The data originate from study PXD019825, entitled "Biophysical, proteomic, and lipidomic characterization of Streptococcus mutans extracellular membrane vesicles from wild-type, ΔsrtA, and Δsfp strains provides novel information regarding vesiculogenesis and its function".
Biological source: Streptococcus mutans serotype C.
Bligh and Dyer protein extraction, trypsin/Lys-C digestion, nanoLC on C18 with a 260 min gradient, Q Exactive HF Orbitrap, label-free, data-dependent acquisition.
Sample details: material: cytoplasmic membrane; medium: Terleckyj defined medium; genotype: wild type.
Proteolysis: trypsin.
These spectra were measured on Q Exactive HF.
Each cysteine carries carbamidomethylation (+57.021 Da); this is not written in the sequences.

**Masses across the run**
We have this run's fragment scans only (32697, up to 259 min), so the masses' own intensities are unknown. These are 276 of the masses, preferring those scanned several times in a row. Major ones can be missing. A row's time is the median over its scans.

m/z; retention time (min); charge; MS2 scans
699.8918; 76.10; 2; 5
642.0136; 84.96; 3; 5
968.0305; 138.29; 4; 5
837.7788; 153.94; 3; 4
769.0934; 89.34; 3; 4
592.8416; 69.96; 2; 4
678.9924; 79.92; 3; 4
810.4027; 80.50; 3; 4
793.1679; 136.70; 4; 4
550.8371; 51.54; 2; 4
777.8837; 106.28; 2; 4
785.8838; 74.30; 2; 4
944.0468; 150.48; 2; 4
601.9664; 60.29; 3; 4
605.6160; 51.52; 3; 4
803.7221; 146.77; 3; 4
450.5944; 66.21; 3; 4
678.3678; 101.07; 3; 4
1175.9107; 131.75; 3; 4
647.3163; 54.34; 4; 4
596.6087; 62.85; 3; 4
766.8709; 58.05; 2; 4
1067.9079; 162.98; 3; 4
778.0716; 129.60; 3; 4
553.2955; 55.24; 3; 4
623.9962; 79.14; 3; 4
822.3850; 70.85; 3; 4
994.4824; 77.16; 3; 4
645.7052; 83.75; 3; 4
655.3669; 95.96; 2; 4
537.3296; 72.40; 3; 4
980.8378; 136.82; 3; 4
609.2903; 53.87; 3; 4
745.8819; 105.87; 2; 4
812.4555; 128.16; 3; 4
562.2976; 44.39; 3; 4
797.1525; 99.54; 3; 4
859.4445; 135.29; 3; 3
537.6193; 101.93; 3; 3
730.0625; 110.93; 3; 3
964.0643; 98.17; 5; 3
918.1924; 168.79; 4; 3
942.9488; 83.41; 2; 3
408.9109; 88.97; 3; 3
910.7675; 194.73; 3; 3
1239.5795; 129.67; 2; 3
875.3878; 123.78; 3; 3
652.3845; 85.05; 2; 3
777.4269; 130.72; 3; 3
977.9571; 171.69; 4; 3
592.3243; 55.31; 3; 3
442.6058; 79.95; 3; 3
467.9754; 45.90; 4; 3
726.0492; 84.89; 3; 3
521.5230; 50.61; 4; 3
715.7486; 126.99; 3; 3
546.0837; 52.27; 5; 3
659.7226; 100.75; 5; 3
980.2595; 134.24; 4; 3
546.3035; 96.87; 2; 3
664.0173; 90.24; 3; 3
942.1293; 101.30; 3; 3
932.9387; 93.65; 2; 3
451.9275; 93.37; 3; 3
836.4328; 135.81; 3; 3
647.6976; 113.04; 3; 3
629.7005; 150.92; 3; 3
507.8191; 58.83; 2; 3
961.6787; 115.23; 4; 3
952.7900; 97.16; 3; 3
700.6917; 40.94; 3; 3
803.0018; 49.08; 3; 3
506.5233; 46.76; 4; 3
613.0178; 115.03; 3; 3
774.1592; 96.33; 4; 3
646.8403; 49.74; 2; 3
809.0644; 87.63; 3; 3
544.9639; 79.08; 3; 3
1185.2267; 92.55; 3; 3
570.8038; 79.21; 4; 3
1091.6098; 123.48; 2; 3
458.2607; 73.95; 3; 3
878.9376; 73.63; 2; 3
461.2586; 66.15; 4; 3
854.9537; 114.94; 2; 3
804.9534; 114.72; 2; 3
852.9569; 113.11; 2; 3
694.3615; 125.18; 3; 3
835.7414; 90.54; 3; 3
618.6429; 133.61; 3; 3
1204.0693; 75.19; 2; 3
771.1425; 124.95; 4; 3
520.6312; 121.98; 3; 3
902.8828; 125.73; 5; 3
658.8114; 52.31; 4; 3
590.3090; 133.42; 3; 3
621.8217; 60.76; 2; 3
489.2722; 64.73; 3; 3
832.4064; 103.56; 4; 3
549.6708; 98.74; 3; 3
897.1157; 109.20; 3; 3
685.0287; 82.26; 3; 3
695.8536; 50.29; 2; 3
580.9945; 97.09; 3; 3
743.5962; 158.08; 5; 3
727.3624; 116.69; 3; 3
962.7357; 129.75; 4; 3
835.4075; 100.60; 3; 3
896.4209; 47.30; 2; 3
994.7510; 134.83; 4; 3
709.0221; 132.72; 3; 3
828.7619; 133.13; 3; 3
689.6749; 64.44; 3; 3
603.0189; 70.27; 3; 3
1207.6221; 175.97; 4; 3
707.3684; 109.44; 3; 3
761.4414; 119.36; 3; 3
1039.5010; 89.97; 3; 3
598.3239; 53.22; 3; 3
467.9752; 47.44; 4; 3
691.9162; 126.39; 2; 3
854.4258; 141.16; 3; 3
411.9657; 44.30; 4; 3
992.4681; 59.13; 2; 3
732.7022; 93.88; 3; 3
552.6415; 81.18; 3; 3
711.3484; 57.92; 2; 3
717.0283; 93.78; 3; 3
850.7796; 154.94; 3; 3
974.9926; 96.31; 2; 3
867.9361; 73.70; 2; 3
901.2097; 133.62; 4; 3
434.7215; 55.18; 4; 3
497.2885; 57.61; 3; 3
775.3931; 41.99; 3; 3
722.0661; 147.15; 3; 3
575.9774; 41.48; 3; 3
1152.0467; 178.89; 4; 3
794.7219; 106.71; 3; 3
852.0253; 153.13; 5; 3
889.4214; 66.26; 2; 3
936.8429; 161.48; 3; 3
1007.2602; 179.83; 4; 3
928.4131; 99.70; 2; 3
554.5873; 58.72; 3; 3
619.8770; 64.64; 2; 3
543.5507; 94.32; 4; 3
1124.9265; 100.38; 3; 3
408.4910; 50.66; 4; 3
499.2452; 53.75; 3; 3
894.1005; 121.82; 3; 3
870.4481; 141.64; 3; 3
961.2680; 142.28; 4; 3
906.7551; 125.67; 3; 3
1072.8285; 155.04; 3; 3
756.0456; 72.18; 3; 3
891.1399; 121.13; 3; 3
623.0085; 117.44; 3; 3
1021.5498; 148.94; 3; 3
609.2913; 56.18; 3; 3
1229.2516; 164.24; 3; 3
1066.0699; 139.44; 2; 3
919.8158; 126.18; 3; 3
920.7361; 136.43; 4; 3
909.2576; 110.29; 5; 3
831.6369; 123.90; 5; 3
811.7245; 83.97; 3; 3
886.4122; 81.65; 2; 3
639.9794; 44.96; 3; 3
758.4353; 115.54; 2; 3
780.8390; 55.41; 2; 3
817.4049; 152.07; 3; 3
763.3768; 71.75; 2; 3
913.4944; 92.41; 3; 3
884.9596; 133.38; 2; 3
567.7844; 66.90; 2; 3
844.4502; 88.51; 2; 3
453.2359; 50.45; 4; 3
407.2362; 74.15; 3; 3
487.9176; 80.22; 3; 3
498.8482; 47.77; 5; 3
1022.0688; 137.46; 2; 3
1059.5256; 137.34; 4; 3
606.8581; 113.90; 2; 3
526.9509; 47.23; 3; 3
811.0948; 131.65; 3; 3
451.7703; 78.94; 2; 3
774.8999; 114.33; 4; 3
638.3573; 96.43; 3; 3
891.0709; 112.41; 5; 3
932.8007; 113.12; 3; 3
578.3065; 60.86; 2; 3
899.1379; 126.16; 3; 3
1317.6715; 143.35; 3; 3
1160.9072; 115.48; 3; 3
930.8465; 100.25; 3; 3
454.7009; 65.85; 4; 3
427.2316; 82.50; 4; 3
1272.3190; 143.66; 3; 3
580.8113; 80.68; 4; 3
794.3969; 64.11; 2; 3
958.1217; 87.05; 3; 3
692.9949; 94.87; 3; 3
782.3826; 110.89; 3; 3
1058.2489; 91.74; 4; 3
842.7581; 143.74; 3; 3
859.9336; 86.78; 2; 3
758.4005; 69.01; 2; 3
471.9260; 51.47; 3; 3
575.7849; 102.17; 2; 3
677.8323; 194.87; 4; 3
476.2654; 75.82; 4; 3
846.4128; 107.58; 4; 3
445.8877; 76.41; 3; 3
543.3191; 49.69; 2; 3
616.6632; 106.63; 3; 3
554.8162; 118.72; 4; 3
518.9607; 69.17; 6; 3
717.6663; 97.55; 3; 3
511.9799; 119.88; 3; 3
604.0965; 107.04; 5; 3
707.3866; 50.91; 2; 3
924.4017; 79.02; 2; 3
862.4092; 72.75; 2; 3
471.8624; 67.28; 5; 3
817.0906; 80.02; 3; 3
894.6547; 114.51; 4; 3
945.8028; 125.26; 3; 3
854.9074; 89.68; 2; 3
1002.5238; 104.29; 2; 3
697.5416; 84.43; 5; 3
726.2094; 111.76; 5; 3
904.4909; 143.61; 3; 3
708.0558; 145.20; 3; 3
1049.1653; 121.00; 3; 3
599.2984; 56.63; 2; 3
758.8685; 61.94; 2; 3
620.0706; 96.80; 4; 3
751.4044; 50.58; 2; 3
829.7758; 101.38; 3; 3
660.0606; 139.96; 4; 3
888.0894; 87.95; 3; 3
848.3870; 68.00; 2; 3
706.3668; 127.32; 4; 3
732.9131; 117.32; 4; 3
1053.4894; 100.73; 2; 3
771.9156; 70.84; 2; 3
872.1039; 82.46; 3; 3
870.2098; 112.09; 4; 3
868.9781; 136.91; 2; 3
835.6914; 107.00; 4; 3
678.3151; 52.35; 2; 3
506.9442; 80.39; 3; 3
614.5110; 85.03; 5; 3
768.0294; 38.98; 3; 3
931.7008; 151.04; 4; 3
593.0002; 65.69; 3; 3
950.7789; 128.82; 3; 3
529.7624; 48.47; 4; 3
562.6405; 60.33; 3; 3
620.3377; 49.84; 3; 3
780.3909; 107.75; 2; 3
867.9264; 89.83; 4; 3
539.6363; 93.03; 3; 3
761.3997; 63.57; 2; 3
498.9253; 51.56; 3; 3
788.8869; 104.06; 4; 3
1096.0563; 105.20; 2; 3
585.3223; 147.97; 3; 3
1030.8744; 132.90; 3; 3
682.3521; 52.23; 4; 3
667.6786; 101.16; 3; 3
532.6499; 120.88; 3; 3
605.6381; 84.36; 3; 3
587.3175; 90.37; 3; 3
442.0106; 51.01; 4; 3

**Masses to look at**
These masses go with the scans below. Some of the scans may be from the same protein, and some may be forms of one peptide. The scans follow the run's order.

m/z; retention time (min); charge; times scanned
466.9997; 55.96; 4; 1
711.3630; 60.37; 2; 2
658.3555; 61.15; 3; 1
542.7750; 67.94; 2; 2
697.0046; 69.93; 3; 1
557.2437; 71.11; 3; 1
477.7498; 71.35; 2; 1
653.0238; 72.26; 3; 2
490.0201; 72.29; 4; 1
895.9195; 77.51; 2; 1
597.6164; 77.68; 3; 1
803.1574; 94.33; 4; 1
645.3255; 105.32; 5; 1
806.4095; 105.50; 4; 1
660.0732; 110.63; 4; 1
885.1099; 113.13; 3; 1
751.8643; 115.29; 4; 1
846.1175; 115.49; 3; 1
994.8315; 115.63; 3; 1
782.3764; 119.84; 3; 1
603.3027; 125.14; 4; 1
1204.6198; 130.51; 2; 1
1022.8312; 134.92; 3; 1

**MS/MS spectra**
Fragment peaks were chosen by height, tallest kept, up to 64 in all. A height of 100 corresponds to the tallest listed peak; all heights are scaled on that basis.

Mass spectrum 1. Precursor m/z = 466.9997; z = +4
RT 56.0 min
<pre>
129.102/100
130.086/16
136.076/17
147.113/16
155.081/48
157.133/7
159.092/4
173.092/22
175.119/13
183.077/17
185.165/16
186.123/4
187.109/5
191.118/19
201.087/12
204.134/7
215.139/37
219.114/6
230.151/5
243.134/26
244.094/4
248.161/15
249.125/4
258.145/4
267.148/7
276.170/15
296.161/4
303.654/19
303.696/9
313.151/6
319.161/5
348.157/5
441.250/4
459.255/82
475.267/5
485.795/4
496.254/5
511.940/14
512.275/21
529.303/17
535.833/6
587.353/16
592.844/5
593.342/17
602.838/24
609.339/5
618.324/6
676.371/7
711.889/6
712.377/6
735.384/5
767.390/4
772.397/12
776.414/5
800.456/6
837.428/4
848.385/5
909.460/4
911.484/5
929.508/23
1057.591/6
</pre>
Leading candidate: EALEAFFKENVKPNTK
Estimated probability: 99%
From: Ribonucleoside-diphosphate reductase (SMU_668c, Q8DV42)
Assigned peaks:
| m/z | ion |
|---|---|
| 129.102 | y1-H2O |
| 130.086 | y1-NH3 |
| 147.113 | y1 |
| 173.092 | a2 |
| 183.077 | b2-H2O |
| 201.087 | b2 |
| 230.151 | y2-H2O |
| 248.161 | y2 |
| 296.161 | b3-H2O |
| 313.151 | internal PNT |
| 348.157 | internal EAF |
| 441.250 | y4-H2O |
| 459.255 | y4 |
| 529.303 | y9²⁺ |
| 587.353 | y5 |
| 602.838 | y10²⁺ |
| 676.371 | y11²⁺ |
| 711.889 | y12²⁺ |
| 776.414 | y13²⁺ |
| 800.456 | y7 |
| 911.484 | y8-H2O |
| 929.508 | y8 |
| 1057.591 | y9 |

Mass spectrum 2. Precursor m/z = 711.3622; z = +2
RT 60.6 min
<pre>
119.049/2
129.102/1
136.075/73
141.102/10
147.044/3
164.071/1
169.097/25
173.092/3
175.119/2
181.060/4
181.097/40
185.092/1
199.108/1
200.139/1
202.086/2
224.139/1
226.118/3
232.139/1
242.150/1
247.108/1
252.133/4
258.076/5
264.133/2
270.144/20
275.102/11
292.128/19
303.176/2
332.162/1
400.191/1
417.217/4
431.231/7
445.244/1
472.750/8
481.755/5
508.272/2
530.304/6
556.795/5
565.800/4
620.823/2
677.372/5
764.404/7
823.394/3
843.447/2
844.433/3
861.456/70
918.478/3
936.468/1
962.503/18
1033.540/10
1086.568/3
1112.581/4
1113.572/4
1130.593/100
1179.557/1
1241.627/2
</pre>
Leading candidate: YQPATPSFLNAGR
Estimated probability: 99%
From: Ribonucleoside-diphosphate reductase (SMU_668c, Q8DV42)
Assigned peaks:
| m/z | ion |
|---|---|
| 136.075 | imm. Y |
| 141.102 | internal PA-CO |
| 169.097 | internal PA |
| 173.092 | internal AT |
| 175.119 | y1 |
| 181.097 | internal TP-H2O |
| 185.092 | internal PS |
| 199.108 | internal TP |
| 226.118 | internal QP |
| 232.139 | y2 |
| 252.133 | internal PAT-H2O |
| 264.133 | a2 |
| 270.144 | internal PAT |
| 275.102 | b2-NH3 |
| 292.128 | b2 |
| 303.176 | y3 |
| 332.162 | internal PSF |
| 400.191 | y4-NH3 |
| 417.217 | y4 |
| 431.231 | y8²⁺ |
| 445.244 | internal PSFL |
| 472.750 | y9-H2O²⁺ |
| 481.755 | y9²⁺ |
| 508.272 | y10-H2O²⁺ |
| 530.304 | y5 |
| 556.795 | y11-H2O²⁺ |
| 565.800 | y11²⁺ |
| 620.823 | y12-H2O²⁺ |
| 677.372 | y6 |
| 764.404 | y7 |
| 843.447 | y8-H2O |
| 844.433 | y8-NH3 |
| 861.456 | y8 |
| 962.503 | y9 |
| 1033.540 | y10 |
| 1112.581 | y11-H2O |
| 1113.572 | y11-NH3 |
| 1130.593 | y11 |
| 1241.627 | y12-NH3 |

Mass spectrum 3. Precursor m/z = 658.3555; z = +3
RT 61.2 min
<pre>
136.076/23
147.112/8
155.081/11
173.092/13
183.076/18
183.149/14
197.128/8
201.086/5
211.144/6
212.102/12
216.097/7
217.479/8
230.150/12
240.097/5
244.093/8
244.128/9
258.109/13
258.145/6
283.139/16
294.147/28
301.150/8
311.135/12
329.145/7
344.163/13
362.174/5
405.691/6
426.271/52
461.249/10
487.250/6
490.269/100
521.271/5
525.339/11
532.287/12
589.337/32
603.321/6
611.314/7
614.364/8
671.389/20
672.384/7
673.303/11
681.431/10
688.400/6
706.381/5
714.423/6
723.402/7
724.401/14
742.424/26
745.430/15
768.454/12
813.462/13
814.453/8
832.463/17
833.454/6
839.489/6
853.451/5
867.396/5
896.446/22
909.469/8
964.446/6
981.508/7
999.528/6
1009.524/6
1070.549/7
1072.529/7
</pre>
Leading candidate: EAGAPIKGFAGAASGVVPVM[Oxidation]K
Estimated probability: 99%
From: Ribonucleoside-diphosphate reductase (SMU_668c, Q8DV42)
Assigned peaks:
| m/z | ion |
|---|---|
| 147.112 | y1 |
| 173.092 | a2 |
| 183.076 | b2-H2O |
| 183.149 | internal PI-CO |
| 197.128 | internal VP |
| 201.086 | b2 |
| 211.144 | internal PI |
| 216.097 | internal ASG |
| 230.150 | y2-CH4SO |
| 240.097 | b3-H2O |
| 244.128 | internal SGV |
| 258.109 | b3 |
| 294.147 | y2 |
| 301.150 | a4 |
| 311.135 | b4-H2O |
| 329.145 | b4 |
| 344.163 | internal PVM[Oxidation] |
| 426.271 | y4-CH4SO |
| 490.269 | y4 |
| 521.271 | b6-H2O |
| 525.339 | y5-CH4SO |
| 589.337 | y5 |
| 614.364 | internal PIKGFA |
| 671.389 | y6-NH3 |
| 681.431 | y7-CH4SO |
| 688.400 | y6 |
| 706.381 | b8-H2O |
| 724.401 | b8 |
| 745.430 | y7 |
| 768.454 | y8-CH4SO |
| 814.453 | y8-H2O |
| 832.463 | y8 |
| 853.451 | b9-H2O |
| 981.508 | b11-H2O |
| 999.528 | b11 |
| 1070.549 | b12 |

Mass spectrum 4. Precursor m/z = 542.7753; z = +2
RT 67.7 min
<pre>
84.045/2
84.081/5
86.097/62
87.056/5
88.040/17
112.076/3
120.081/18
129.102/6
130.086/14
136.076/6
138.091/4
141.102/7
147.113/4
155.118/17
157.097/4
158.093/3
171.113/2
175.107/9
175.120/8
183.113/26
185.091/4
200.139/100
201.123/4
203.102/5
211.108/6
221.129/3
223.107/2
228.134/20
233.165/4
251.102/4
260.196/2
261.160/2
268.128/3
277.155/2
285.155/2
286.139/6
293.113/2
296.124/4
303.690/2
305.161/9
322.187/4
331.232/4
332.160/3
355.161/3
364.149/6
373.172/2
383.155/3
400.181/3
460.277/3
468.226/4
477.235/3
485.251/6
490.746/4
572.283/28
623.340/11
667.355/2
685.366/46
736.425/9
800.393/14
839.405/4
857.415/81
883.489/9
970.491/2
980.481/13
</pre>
Leading candidate: NLGDISYFR
Estimated probability: 99%
From: Ribonucleoside-diphosphate reductase (SMU_668c, Q8DV42)
Assigned peaks:
| m/z | ion |
|---|---|
| 86.097 | imm. L/I |
| 87.056 | a1 |
| 88.040 | imm. D |
| 120.081 | imm. F |
| 136.076 | imm. Y |
| 158.093 | y1-NH3 |
| 171.113 | internal LG |
| 175.120 | y1 |
| 183.113 | internal IS-H2O |
| 200.139 | a2 |
| 201.123 | internal IS |
| 211.108 | b2-NH3 |
| 223.107 | internal SY-CO |
| 228.134 | b2 |
| 251.102 | internal SY |
| 268.128 | b3-NH3 |
| 285.155 | b3 |
| 286.139 | internal LGD |
| 305.161 | y2-NH3 |
| 322.187 | y2 |
| 373.172 | internal GDIS |
| 383.155 | b4-NH3 |
| 400.181 | b4 |
| 468.226 | y3-NH3 |
| 477.235 | y8-NH3²⁺ |
| 485.251 | y3 |
| 572.283 | y4 |
| 667.355 | y5-H2O |
| 685.366 | y5 |
| 800.393 | y6 |
| 839.405 | y7-H2O |
| 857.415 | y7 |
| 970.491 | y8 |

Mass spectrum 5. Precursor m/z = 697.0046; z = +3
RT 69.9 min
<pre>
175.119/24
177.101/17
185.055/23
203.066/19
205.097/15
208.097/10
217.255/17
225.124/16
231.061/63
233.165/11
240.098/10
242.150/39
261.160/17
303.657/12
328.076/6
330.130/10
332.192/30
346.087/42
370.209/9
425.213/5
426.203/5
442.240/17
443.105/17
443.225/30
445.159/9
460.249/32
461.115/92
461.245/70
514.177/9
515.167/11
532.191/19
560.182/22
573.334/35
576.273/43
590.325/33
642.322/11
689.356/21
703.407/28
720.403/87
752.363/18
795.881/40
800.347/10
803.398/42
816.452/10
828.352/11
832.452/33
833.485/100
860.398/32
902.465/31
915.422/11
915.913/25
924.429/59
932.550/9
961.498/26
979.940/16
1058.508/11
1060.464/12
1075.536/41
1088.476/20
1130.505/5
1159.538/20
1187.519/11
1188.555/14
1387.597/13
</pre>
Leading candidate: unknown

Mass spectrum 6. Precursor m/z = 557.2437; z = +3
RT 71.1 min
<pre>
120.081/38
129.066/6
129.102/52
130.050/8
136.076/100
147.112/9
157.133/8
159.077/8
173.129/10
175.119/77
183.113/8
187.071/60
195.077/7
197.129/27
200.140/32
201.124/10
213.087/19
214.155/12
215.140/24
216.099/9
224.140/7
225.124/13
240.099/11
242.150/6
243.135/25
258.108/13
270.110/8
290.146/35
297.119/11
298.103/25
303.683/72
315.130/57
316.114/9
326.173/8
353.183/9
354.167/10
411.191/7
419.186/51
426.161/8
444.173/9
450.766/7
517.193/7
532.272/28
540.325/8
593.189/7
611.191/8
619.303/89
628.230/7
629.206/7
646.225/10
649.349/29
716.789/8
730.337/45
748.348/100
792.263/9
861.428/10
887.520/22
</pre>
Leading candidate: TNDGEEYLESIEDR
Estimated probability: 99%
From: Ribonucleoside-diphosphate reductase (SMU_668c, Q8DV42)
Assigned peaks:
| m/z | ion |
|---|---|
| 136.076 | imm. Y |
| 159.077 | internal GE-CO |
| 173.129 | internal SI-CO |
| 175.119 | y1 |
| 183.113 | internal SI-H2O |
| 187.071 | internal GE |
| 201.124 | internal SI |
| 215.140 | internal LE-CO |
| 216.099 | b2 |
| 225.124 | internal LE-H2O |
| 243.135 | internal LE |
| 290.146 | y2 |
| 298.103 | internal GEE-H2O |
| 316.114 | internal GEE |
| 419.186 | y3 |
| 517.193 | b5 |
| 532.272 | y4 |
| 619.303 | y5 |
| 628.230 | b6-H2O |
| 629.206 | b6-NH3 |
| 646.225 | b6 |
| 730.337 | y6-H2O |
| 748.348 | y6 |
| 792.263 | b7-NH3 |
| 861.428 | y7 |

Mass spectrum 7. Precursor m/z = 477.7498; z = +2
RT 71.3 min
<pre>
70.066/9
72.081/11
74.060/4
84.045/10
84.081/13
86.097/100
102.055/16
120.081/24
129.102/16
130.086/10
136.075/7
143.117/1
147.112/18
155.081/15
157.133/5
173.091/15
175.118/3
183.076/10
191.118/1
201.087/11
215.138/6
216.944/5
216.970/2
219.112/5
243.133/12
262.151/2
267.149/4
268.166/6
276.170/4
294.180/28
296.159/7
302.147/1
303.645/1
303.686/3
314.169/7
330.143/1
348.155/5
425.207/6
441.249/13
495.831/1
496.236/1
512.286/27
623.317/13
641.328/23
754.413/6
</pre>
Leading candidate: EALEAFFK
Estimated probability: 99%
From: Ribonucleoside-diphosphate reductase (SMU_668c, Q8DV42)
Assigned peaks:
| m/z | ion |
|---|---|
| 84.045 | imm. E-H2O |
| 84.081 | imm. K-NH3 |
| 86.097 | imm. L/I |
| 102.055 | a1 |
| 120.081 | imm. F |
| 129.102 | y1-H2O |
| 130.086 | y1-NH3 |
| 147.112 | y1 |
| 173.091 | a2 |
| 183.076 | b2-H2O |
| 191.118 | internal AF-CO |
| 201.087 | b2 |
| 215.138 | internal LE-CO |
| 219.112 | internal AF |
| 243.133 | internal LE |
| 276.170 | y2-H2O |
| 294.180 | y2 |
| 296.159 | b3-H2O |
| 314.169 | b3 |
| 330.143 | internal EAF-H2O |
| 348.155 | internal EAF |
| 441.249 | y3 |
| 496.236 | b5-H2O |
| 512.286 | y4 |
| 623.317 | y5-H2O |
| 641.328 | y5 |
| 754.413 | y6 |

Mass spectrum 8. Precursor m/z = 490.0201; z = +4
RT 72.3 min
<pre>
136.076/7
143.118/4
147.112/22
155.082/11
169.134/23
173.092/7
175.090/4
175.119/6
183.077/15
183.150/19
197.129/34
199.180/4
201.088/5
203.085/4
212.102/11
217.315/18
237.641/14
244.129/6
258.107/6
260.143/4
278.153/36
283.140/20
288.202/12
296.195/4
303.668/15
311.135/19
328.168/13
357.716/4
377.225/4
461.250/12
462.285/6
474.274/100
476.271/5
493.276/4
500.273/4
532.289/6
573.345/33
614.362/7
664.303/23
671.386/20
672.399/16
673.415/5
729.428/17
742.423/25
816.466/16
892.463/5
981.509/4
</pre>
Relative to scan 3, this peptide measures about 15.99 Da lighter. Recurring here: that scan's b2, b3 and y1. Moved by the same mass: scan 3's y2 to 278.153, y4 to 474.274, y5 to 573.345, y6 to 672.399, y7 to 729.428.
Leading candidate: EAGAPIKGFAGAASGVVPVMK
Estimated probability: 99%
From: Ribonucleoside-diphosphate reductase (SMU_668c, Q8DV42)
Assigned peaks:
| m/z | ion |
|---|---|
| 147.112 | y1 |
| 169.134 | internal VP-CO |
| 173.092 | a2 |
| 183.077 | b2-H2O |
| 197.129 | internal VP |
| 201.088 | b2 |
| 237.641 | y4²⁺ |
| 244.129 | internal SGV |
| 258.107 | b3 |
| 260.143 | y2-H2O |
| 278.153 | y2 |
| 296.195 | internal VVP |
| 311.135 | b4-H2O |
| 328.168 | internal PVM |
| 377.225 | y3 |
| 474.274 | y4 |
| 500.273 | b11²⁺ |
| 573.345 | y5 |
| 614.362 | internal PIKGFA |
| 672.399 | y6 |
| 729.428 | y7 |
| 816.466 | y8 |
| 981.509 | b11-H2O |

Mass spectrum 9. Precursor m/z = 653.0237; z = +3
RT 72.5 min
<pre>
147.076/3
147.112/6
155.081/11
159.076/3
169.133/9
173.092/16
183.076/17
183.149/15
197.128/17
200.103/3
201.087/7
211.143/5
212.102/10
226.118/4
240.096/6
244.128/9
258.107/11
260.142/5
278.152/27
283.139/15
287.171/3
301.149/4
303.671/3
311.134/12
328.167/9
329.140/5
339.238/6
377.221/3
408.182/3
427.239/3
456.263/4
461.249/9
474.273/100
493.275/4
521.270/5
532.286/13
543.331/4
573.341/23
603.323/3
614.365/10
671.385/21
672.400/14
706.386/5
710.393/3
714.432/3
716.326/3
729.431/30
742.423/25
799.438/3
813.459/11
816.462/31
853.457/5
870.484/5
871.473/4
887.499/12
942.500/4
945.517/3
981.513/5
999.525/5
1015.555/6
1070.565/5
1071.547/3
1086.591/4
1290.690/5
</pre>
The same neutral mass as scan 8, in a different charge state and at about the same time. The peaks in common include that scan's b3, y1, y2, y3, y4, y5, y7 and y8.
Leading candidate: EAGAPIKGFAGAASGVVPVMK
Estimated probability: 99%
From: Ribonucleoside-diphosphate reductase (SMU_668c, Q8DV42)
Assigned peaks:
| m/z | ion |
|---|---|
| 147.112 | y1 |
| 159.076 | internal AS |
| 169.133 | internal VP-CO |
| 173.092 | a2 |
| 183.076 | b2-H2O |
| 183.149 | internal PI-CO |
| 197.128 | internal VP |
| 200.103 | internal AGA |
| 201.087 | b2 |
| 211.143 | internal PI |
| 226.118 | internal GAP |
| 240.096 | b3-H2O |
| 244.128 | internal SGV |
| 258.107 | b3 |
| 260.142 | y2-H2O |
| 278.152 | y2 |
| 287.171 | y5²⁺ |
| 301.149 | a4 |
| 311.134 | b4-H2O |
| 328.167 | internal PVM |
| 329.140 | b4 |
| 339.238 | internal PIK |
| 377.221 | y3 |
| 408.182 | b5-H2O |
| 427.239 | internal VPVM |
| 456.263 | y4-H2O |
| 474.273 | y4 |
| 521.270 | b6-H2O |
| 543.331 | internal PIKGF |
| 573.341 | y5 |
| 614.365 | internal PIKGFA |
| 706.386 | b8-H2O |
| 729.431 | y7 |
| 799.438 | y8-NH3 |
| 816.462 | y8 |
| 853.457 | b9-H2O |
| 871.473 | b9 |
| 887.499 | y9 |
| 942.500 | b10 |
| 981.513 | b11-H2O |
| 999.525 | b11 |
| 1015.555 | y11 |
| 1070.565 | b12 |
| 1086.591 | y12 |
| 1290.690 | y14 |

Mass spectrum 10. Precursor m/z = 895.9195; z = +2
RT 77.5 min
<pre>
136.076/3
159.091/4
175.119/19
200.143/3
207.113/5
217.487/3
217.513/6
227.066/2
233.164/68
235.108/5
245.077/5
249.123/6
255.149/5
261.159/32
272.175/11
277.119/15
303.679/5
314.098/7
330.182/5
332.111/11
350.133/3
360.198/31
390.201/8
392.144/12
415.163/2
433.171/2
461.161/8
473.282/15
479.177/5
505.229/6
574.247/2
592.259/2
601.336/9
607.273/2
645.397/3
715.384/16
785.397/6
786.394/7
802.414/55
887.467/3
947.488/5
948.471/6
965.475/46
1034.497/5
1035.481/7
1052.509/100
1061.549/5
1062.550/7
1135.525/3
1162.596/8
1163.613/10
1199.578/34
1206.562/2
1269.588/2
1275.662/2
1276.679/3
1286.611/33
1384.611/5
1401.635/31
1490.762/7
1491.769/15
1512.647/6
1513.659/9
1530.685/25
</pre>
Leading candidate: LFEDSFSYSNQLGQR
Estimated probability: 99%
From: Ribonucleoside-diphosphate reductase (SMU_668c, Q8DV42)
Assigned peaks:
| m/z | ion |
|---|---|
| 136.076 | imm. Y |
| 175.119 | y1 |
| 207.113 | internal SF-CO |
| 227.066 | internal ED-H2O |
| 233.164 | a2 |
| 235.108 | internal SF |
| 245.077 | internal ED |
| 249.123 | internal FE-CO |
| 261.159 | b2 |
| 277.119 | internal FE |
| 350.133 | internal DSF |
| 360.198 | y3 |
| 390.201 | b3 |
| 392.144 | internal FED |
| 473.282 | y4 |
| 479.177 | internal FEDS |
| 505.229 | b4 |
| 574.247 | b5-H2O |
| 592.259 | b5 |
| 601.336 | y5 |
| 715.384 | y6 |
| 802.414 | y7 |
| 965.475 | y8 |
| 1034.497 | y9-H2O |
| 1035.481 | y9-NH3 |
| 1052.509 | y9 |
| 1199.578 | y10 |
| 1269.588 | y11-NH3 |
| 1286.611 | y11 |
| 1384.611 | y12-NH3 |
| 1401.635 | y12 |
| 1513.659 | y13-NH3 |
| 1530.685 | y13 |

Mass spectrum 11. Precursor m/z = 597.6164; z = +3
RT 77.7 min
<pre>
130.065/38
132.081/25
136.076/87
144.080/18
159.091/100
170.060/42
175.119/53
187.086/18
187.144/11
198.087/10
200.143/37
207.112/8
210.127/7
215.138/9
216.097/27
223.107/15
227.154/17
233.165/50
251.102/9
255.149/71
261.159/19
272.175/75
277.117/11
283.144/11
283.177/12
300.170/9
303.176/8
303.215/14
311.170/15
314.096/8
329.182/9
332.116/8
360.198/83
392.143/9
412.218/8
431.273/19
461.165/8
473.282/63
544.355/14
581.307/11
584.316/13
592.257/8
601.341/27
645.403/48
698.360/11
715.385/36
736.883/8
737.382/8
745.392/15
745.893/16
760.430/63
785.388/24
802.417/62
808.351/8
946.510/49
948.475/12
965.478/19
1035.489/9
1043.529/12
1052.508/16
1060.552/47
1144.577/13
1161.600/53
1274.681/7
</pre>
Same neutral mass as scan 10, in a different charge state and at about the same time. Shared peaks include that scan's y1, y3, y4, y5, y6, y7, y8 and y9.
Leading candidate: LFEDSFSYSNQLGQR
Estimated probability: 99%
From: Ribonucleoside-diphosphate reductase (SMU_668c, Q8DV42)
Assigned peaks:
| m/z | ion |
|---|---|
| 136.076 | imm. Y |
| 175.119 | y1 |
| 233.165 | a2 |
| 261.159 | b2 |
| 303.176 | y2 |
| 360.198 | y3 |
| 392.143 | internal FED |
| 473.282 | y4 |
| 584.316 | y5-NH3 |
| 592.257 | b5 |
| 601.341 | y5 |
| 698.360 | y6-NH3 |
| 715.385 | y6 |
| 785.388 | y7-NH3 |
| 802.417 | y7 |
| 808.351 | b7-H2O |
| 965.478 | y8 |
| 1035.489 | y9-NH3 |
| 1052.508 | y9 |
Probably mixed in: WLGGTLTNWDTIQKR/3 at m/z 596.98, with b2 300.170, y2 303.215, y3 431.273, y4 544.355, y5 645.403, y6 760.430, y7 946.510, y8 1060.552, y9 1161.600, y10 1274.681

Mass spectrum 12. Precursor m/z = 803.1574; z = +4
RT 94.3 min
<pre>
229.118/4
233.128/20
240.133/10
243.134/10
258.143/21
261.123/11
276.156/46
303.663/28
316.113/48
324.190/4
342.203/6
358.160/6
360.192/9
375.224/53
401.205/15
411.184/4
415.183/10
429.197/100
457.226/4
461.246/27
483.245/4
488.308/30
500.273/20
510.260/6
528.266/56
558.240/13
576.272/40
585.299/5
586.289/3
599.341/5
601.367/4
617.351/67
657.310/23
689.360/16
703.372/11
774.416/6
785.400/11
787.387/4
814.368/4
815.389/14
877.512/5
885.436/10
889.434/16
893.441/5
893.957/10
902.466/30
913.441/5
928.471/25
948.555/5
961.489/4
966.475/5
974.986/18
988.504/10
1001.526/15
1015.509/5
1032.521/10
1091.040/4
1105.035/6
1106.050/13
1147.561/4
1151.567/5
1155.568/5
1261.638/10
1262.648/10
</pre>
Leading candidate: ARDLETEISKLQQESGYPYVVNIDTANR
Estimated probability: 99%
From: Ribonucleoside-diphosphate reductase (SMU_668c, Q8DV42)
Assigned peaks:
| m/z | ion |
|---|---|
| 358.160 | internal DLE |
| 360.192 | y3 |
| 401.205 | internal IDTA |
| 461.246 | y4 |
| 576.272 | y5 |
| 585.299 | b5 |
| 689.360 | y6 |
| 785.400 | y7-H2O |
| 815.389 | b7 |
| 885.436 | y8-NH3 |
| 893.441 | b16²⁺ |
| 902.466 | y8 |
| 913.441 | y16²⁺ |
| 928.471 | b8 |
| 966.475 | b17-NH3²⁺ |
| 974.986 | b17²⁺ |
| 1001.526 | y9 |
| 1015.509 | b9 |
| 1105.035 | b19²⁺ |
| 1147.561 | y10-NH3 |
| 1261.638 | y11 |
| 1262.648 | y22²⁺ |

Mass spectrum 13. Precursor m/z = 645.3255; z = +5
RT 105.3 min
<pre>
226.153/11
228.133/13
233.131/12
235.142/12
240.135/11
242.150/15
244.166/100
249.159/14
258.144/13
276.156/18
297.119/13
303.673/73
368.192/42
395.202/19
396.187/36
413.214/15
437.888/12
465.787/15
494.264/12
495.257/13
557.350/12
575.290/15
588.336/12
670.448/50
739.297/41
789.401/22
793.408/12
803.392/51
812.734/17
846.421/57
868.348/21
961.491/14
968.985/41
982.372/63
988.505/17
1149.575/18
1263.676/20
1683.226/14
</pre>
Leading candidate: QGAGVVYLDVFHPDIMAFLSTKKENADEK
Estimated probability: 90%
From: Ribonucleoside-diphosphate reductase (SMU_668c, Q8DV42)
Assigned peaks:
| m/z | ion |
|---|---|
| 228.133 | internal AGV |
| 258.144 | y2-H2O |
| 276.156 | y2 |
| 297.119 | b4-NH3 |
| 395.202 | b5-H2O |
| 396.187 | b5-NH3 |
| 413.214 | b5 |
| 494.264 | y13³⁺ |
| 495.257 | b6-NH3 |
| 575.290 | y10²⁺ |
| 961.491 | y8 |
| 968.985 | y17²⁺ |

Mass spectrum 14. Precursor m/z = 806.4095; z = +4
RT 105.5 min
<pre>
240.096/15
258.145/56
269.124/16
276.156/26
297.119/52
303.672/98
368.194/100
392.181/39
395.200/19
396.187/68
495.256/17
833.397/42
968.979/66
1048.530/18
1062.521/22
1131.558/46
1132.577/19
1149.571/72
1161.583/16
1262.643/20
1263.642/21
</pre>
Leading candidate: QGAGVVYLDVFHPDIMAFLSTKKENADEK
Estimated probability: 90%
From: Ribonucleoside-diphosphate reductase (SMU_668c, Q8DV42)
Assigned peaks:
| m/z | ion |
|---|---|
| 240.096 | b3-NH3 |
| 258.145 | y2-H2O |
| 276.156 | y2 |
| 297.119 | b4-NH3 |
| 392.181 | internal YLD |
| 395.200 | b5-H2O |
| 396.187 | b5-NH3 |
| 495.256 | b6-NH3 |
| 833.397 | y7 |
| 968.979 | y17²⁺ |
| 1062.521 | y9 |
| 1131.558 | b21²⁺ |
| 1132.577 | b11-NH3 |
| 1149.571 | b11 |
| 1262.643 | y11 |
| 1263.642 | y11 13C |

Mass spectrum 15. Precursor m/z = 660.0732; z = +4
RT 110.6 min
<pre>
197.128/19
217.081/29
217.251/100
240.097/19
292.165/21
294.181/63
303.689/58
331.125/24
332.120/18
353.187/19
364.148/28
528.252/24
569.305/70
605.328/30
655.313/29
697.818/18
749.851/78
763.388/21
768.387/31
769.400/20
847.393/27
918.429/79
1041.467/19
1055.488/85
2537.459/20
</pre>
Leading candidate: YKSEFIEQLSQDLHAYDFQFK as its M+1 isotope
Estimated probability: 90%
From: Ribonucleoside-diphosphate reductase (SMU_668c, Q8DV42)
Assigned peaks:
| m/z | ion |
|---|---|
| 217.081 | internal SE |
| 292.165 | b2 |
| 294.181 | y2 |
| 331.125 | internal SQD |
| 364.148 | internal SEF |
| 528.252 | y8²⁺ |
| 569.305 | y4 |
| 655.313 | b5 |
| 697.818 | y11-NH3²⁺ |
| 749.851 | y12²⁺ |
| 768.387 | b6 |
| 847.393 | y6 |
| 918.429 | y7 |
| 1055.488 | y8 |

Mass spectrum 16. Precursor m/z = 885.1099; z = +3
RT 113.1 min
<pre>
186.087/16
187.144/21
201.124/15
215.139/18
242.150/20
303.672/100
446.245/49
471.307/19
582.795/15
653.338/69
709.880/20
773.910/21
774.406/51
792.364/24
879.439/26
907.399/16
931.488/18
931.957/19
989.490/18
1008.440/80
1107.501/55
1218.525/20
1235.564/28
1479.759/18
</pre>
Leading candidate: SRRGELVSCFLIQVTDDMNSIGR
Estimated probability: 90%
From: Ribonucleoside-diphosphate reductase (SMU_668c, Q8DV42)
Assigned peaks:
| m/z | ion |
|---|---|
| 201.124 | internal VT |
| 242.150 | internal IQ |
| 653.338 | b11²⁺ |
| 709.880 | b12²⁺ |
| 773.910 | b13²⁺ |
| 792.364 | y7 |
| 879.439 | parent-NH3³⁺ |
| 907.399 | y8 |
| 931.488 | b16²⁺ |
| 1008.440 | y9 |
| 1107.501 | y10 |
| 1235.564 | y11 |

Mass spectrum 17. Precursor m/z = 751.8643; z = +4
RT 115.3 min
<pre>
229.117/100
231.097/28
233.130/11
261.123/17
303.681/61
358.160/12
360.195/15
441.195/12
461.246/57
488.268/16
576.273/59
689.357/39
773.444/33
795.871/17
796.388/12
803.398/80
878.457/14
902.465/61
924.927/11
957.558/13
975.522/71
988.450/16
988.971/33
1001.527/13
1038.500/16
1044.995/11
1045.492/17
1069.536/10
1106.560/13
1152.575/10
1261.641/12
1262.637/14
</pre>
Compared with scan 12, the neutral mass is about 205.17 Da lighter. Shared peaks include that scan's y3, y4, y5, y6, y8, y9 and y11.
Leading candidate: DLETEISKLQQESGYPYVVNIDTANR with a sodium ion in place of a proton (+21.982 Da) (unlocalised)
Estimated probability: 90%
From: Ribonucleoside-diphosphate reductase (SMU_668c, Q8DV42)
Assigned peaks:
| m/z | ion |
|---|---|
| 229.117 | b2 |
| 231.097 | internal ET |
| 233.130 | internal YP-CO |
| 261.123 | internal YP |
| 358.160 | b3 |
| 360.195 | y3 |
| 441.195 | b4-H2O |
| 461.246 | y4 |
| 576.273 | y5 |
| 689.357 | y6 |
| 803.398 | y7 |
| 902.465 | y8 |
| 988.450 | y17²⁺ |
| 1001.527 | y9 |
| 1044.995 | y18²⁺ |
| 1045.492 | y18²⁺ 13C |
| 1152.575 | y20²⁺ |
| 1261.641 | y11 |
| 1262.637 | y11 13C |

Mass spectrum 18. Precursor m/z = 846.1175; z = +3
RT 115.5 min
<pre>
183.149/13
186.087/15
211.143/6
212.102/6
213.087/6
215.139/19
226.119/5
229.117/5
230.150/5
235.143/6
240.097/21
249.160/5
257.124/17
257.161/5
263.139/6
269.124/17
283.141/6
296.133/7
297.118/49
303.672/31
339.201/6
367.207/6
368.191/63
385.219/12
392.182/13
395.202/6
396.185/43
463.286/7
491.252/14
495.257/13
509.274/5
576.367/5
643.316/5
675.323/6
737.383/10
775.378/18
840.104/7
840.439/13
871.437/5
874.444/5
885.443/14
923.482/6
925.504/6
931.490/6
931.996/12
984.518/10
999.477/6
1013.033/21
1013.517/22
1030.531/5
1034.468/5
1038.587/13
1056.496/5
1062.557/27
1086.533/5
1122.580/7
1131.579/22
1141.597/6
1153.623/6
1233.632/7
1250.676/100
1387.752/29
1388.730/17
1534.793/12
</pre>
Leading candidate: QGAGVVYLDVFHPDIMAFLSTKK
Estimated probability: 99%
From: Ribonucleoside-diphosphate reductase (SMU_668c, Q8DV42)
Assigned peaks:
| m/z | ion |
|---|---|
| 186.087 | b2 |
| 213.087 | internal PD |
| 229.117 | internal LD |
| 230.150 | internal TK |
| 235.143 | internal VY-CO |
| 240.097 | b3-NH3 |
| 257.124 | b3 |
| 263.139 | internal VY |
| 296.133 | b4-H2O |
| 297.118 | b4-NH3 |
| 392.182 | internal YLD |
| 395.202 | b5-H2O |
| 396.185 | b5-NH3 |
| 463.286 | y4 |
| 495.257 | b6-NH3 |
| 576.367 | y5 |
| 840.104 | parent-H2O³⁺ |
| 840.439 | parent-NH3³⁺ |
| 885.443 | b9-H2O |
| 925.504 | y8 |
| 931.490 | y16²⁺ |
| 931.996 | y16²⁺ 13C |
| 984.518 | b10-H2O |
| 1013.033 | y17²⁺ |
| 1038.587 | y9 |
| 1062.557 | y18²⁺ |
| 1122.580 | b21-H2O²⁺ |
| 1131.579 | b21²⁺ |
| 1153.623 | y10 |
| 1233.632 | y11-NH3 |
| 1250.676 | y11 |
| 1387.752 | y12 |
| 1534.793 | y13 |

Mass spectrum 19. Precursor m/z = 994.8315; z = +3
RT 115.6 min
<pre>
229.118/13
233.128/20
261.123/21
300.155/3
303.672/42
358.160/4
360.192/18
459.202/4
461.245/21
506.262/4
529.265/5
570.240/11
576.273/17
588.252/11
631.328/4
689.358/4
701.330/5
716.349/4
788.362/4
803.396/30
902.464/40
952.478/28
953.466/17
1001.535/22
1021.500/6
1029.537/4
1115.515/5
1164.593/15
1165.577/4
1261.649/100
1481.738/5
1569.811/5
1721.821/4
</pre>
Compared with scan 17, the neutral mass is about 21.96 Da lighter. The peaks in common include scan 17's y3, y4, y5, y6, y7, y8, y9 and y11.
Leading candidate: DLETEISKLQQESGYPYVVNIDTANR
Estimated probability: 99%
From: Ribonucleoside-diphosphate reductase (SMU_668c, Q8DV42)
Assigned peaks:
| m/z | ion |
|---|---|
| 229.118 | b2 |
| 233.128 | internal YP-CO |
| 261.123 | internal YP |
| 358.160 | b3 |
| 360.192 | y3 |
| 459.202 | b4 |
| 461.245 | y4 |
| 506.262 | b9-H2O²⁺ |
| 570.240 | b5-H2O |
| 576.273 | y5 |
| 588.252 | b5 |
| 631.328 | y11²⁺ |
| 689.358 | y6 |
| 701.330 | b6 |
| 788.362 | b7 |
| 803.396 | y7 |
| 902.464 | y8 |
| 1001.535 | y9 |
| 1029.537 | b9 |
| 1164.593 | y10 |
| 1261.649 | y11 |
| 1481.738 | y13 |
| 1721.821 | b15 |

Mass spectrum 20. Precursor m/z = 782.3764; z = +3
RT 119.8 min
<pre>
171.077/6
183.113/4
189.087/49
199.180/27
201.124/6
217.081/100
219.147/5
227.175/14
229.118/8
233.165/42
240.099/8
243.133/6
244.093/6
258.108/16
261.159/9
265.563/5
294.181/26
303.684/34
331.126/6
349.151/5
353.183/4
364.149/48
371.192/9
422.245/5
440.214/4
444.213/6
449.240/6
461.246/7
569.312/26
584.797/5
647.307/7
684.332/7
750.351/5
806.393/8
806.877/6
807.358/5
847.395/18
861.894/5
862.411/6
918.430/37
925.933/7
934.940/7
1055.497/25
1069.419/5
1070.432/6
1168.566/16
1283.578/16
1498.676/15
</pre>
Leading candidate: SEFIEQLSQDLHAYDFQFK
Estimated probability: 99%
From: Ribonucleoside-diphosphate reductase (SMU_668c, Q8DV42)
Assigned peaks:
| m/z | ion |
|---|---|
| 183.113 | internal LS-H2O |
| 189.087 | a2 |
| 201.124 | internal LS |
| 217.081 | b2 |
| 229.118 | internal DL |
| 233.165 | internal FI-CO |
| 240.099 | internal EQ-H2O |
| 243.133 | internal IE |
| 244.093 | internal QD |
| 258.108 | internal EQ |
| 261.159 | internal FI |
| 294.181 | y2 |
| 331.126 | internal SQD |
| 353.183 | internal IEQ-H2O |
| 364.149 | b3 |
| 371.192 | internal IEQ |
| 422.245 | y3 |
| 569.312 | y4 |
| 584.797 | y9²⁺ |
| 684.332 | y5 |
| 806.393 | y13²⁺ |
| 847.395 | y6 |
| 861.894 | y14-NH3²⁺ |
| 918.430 | y7 |
| 925.933 | y15-H2O²⁺ |
| 934.940 | y15²⁺ |
| 1055.497 | y8 |
| 1168.566 | y9 |
| 1498.676 | y12 |

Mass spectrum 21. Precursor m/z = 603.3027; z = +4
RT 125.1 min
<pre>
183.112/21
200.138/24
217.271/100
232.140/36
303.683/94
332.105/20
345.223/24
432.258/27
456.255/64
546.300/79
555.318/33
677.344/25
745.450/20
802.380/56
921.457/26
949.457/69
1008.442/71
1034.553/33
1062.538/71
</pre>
Leading candidate: RGELVSCFLIQVTDDMNSIGR
Estimated probability: 99%
From: Ribonucleoside-diphosphate reductase (SMU_668c, Q8DV42)
Assigned peaks:
| m/z | ion |
|---|---|
| 232.140 | y2 |
| 345.223 | y3 |
| 432.258 | y4 |
| 456.255 | b4 |
| 546.300 | y5 |
| 555.318 | b5 |
| 677.344 | y6 |
| 802.380 | b7 |
| 921.457 | a8 |
| 949.457 | b8 |
| 1008.442 | y9 |
| 1062.538 | b9 |

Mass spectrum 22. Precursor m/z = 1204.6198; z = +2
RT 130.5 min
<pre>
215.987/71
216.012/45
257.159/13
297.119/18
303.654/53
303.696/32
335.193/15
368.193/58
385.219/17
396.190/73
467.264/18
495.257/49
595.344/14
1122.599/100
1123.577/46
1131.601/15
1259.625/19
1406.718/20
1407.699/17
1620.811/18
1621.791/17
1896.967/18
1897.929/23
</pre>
Leading candidate: QGAGVVYLDVFHPDIMAFLSTK
Estimated probability: 90%
From: Ribonucleoside-diphosphate reductase (SMU_668c, Q8DV42)
Assigned peaks:
| m/z | ion |
|---|---|
| 297.119 | b4-NH3 |
| 335.193 | y3 |
| 396.190 | b5-NH3 |
| 495.257 | b6-NH3 |
| 595.344 | y5 |
| 1122.599 | y10 |
| 1131.601 | b11-H2O |
| 1259.625 | y11 |
| 1406.718 | y12 |
| 1620.811 | y14 |
| 1896.967 | y16 |

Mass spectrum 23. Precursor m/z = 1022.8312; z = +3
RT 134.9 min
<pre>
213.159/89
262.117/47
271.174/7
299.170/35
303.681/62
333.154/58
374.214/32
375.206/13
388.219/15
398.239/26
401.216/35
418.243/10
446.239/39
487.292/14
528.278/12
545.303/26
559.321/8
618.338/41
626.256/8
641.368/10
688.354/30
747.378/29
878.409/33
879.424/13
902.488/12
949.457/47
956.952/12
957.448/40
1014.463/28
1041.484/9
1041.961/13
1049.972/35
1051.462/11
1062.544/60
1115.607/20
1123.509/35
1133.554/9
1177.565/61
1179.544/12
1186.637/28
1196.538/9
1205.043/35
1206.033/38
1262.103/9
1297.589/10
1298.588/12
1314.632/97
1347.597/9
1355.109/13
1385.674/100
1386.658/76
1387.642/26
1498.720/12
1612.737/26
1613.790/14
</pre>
Leading candidate: VLFNALYFADGNENLAHDLAMEMIAQR
Estimated probability: 99%
From: Ribonucleoside-diphosphate reductase (SMU_668c, Q8DV42)
Assigned peaks:
| m/z | ion |
|---|---|
| 213.159 | b2 |
| 262.117 | internal FN |
| 299.170 | internal NAL |
| 333.154 | internal FNA |
| 374.214 | y3 |
| 446.239 | internal LFNA |
| 487.292 | y4 |
| 528.278 | b5-NH3 |
| 545.303 | b5 |
| 618.338 | y5 |
| 641.368 | b6-NH3 |
| 747.378 | y6 |
| 878.409 | y7 |
| 949.457 | y8 |
| 956.952 | y17²⁺ |
| 1014.463 | y18²⁺ |
| 1041.484 | y19-NH3²⁺ |
| 1049.972 | y19²⁺ |
| 1062.544 | y9 |
| 1123.509 | y20²⁺ |
| 1177.565 | y10 |
| 1196.538 | y21-NH3²⁺ |
| 1205.043 | y21²⁺ |
| 1297.589 | y11-NH3 |
| 1298.588 | y11-NH3 13C |
| 1314.632 | y11 |
| 1385.674 | y12 |

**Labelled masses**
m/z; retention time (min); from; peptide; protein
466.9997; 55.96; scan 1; EALEAFFKENVKPNTK; Ribonucleoside-diphosphate reductase (Q8DV42)
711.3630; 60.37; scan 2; YQPATPSFLNAGR; Ribonucleoside-diphosphate reductase (Q8DV42)
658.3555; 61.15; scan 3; EAGAPIKGFAGAASGVVPVM[Oxidation]K; Ribonucleoside-diphosphate reductase (Q8DV42)
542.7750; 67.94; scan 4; NLGDISYFR; Ribonucleoside-diphosphate reductase (Q8DV42)
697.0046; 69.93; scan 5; unlabelled; -
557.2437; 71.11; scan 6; TNDGEEYLESIEDR; Ribonucleoside-diphosphate reductase (Q8DV42)
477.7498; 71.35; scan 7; EALEAFFK; Ribonucleoside-diphosphate reductase (Q8DV42)
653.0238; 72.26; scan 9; EAGAPIKGFAGAASGVVPVMK; Ribonucleoside-diphosphate reductase (Q8DV42)
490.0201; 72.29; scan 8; EAGAPIKGFAGAASGVVPVMK; Ribonucleoside-diphosphate reductase (Q8DV42)
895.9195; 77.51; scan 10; LFEDSFSYSNQLGQR; Ribonucleoside-diphosphate reductase (Q8DV42)
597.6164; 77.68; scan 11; LFEDSFSYSNQLGQR; Ribonucleoside-diphosphate reductase (Q8DV42)
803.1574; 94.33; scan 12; ARDLETEISKLQQESGYPYVVNIDTANR; Ribonucleoside-diphosphate reductase (Q8DV42)
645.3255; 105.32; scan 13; QGAGVVYLDVFHPDIMAFLSTKKENADEK; Ribonucleoside-diphosphate reductase (Q8DV42)
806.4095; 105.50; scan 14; QGAGVVYLDVFHPDIMAFLSTKKENADEK; Ribonucleoside-diphosphate reductase (Q8DV42)
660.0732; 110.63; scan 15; YKSEFIEQLSQDLHAYDFQFK as its M+1 isotope; Ribonucleoside-diphosphate reductase (Q8DV42)
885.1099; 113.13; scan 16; SRRGELVSCFLIQVTDDMNSIGR; Ribonucleoside-diphosphate reductase (Q8DV42)
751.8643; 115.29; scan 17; DLETEISKLQQESGYPYVVNIDTANR with a sodium ion in place of a proton (+21.982 Da); the site is not settled; Ribonucleoside-diphosphate reductase (Q8DV42)
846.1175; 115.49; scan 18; QGAGVVYLDVFHPDIMAFLSTKK; Ribonucleoside-diphosphate reductase (Q8DV42)
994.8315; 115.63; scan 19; DLETEISKLQQESGYPYVVNIDTANR; Ribonucleoside-diphosphate reductase (Q8DV42)
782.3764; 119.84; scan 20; SEFIEQLSQDLHAYDFQFK; Ribonucleoside-diphosphate reductase (Q8DV42)
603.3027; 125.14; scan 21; RGELVSCFLIQVTDDMNSIGR; Ribonucleoside-diphosphate reductase (Q8DV42)
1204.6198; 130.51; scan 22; QGAGVVYLDVFHPDIMAFLSTK; Ribonucleoside-diphosphate reductase (Q8DV42)
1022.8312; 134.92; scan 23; VLFNALYFADGNENLAHDLAMEMIAQR; Ribonucleoside-diphosphate reductase (Q8DV42)

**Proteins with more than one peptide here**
- Scans 1, 2, 3, 4, 6, 7, 8, 9, 10, 11, 12, 13, 14, 15, 16, 17, 18, 19, 20, 21, 22 and 23: 17 peptides of Ribonucleoside-diphosphate reductase (SMU_668c, Q8DV42). These scans cover residues 5-13, 33-48, 74-94, 110-186, 210-274 and 341-368 of its 719 residues.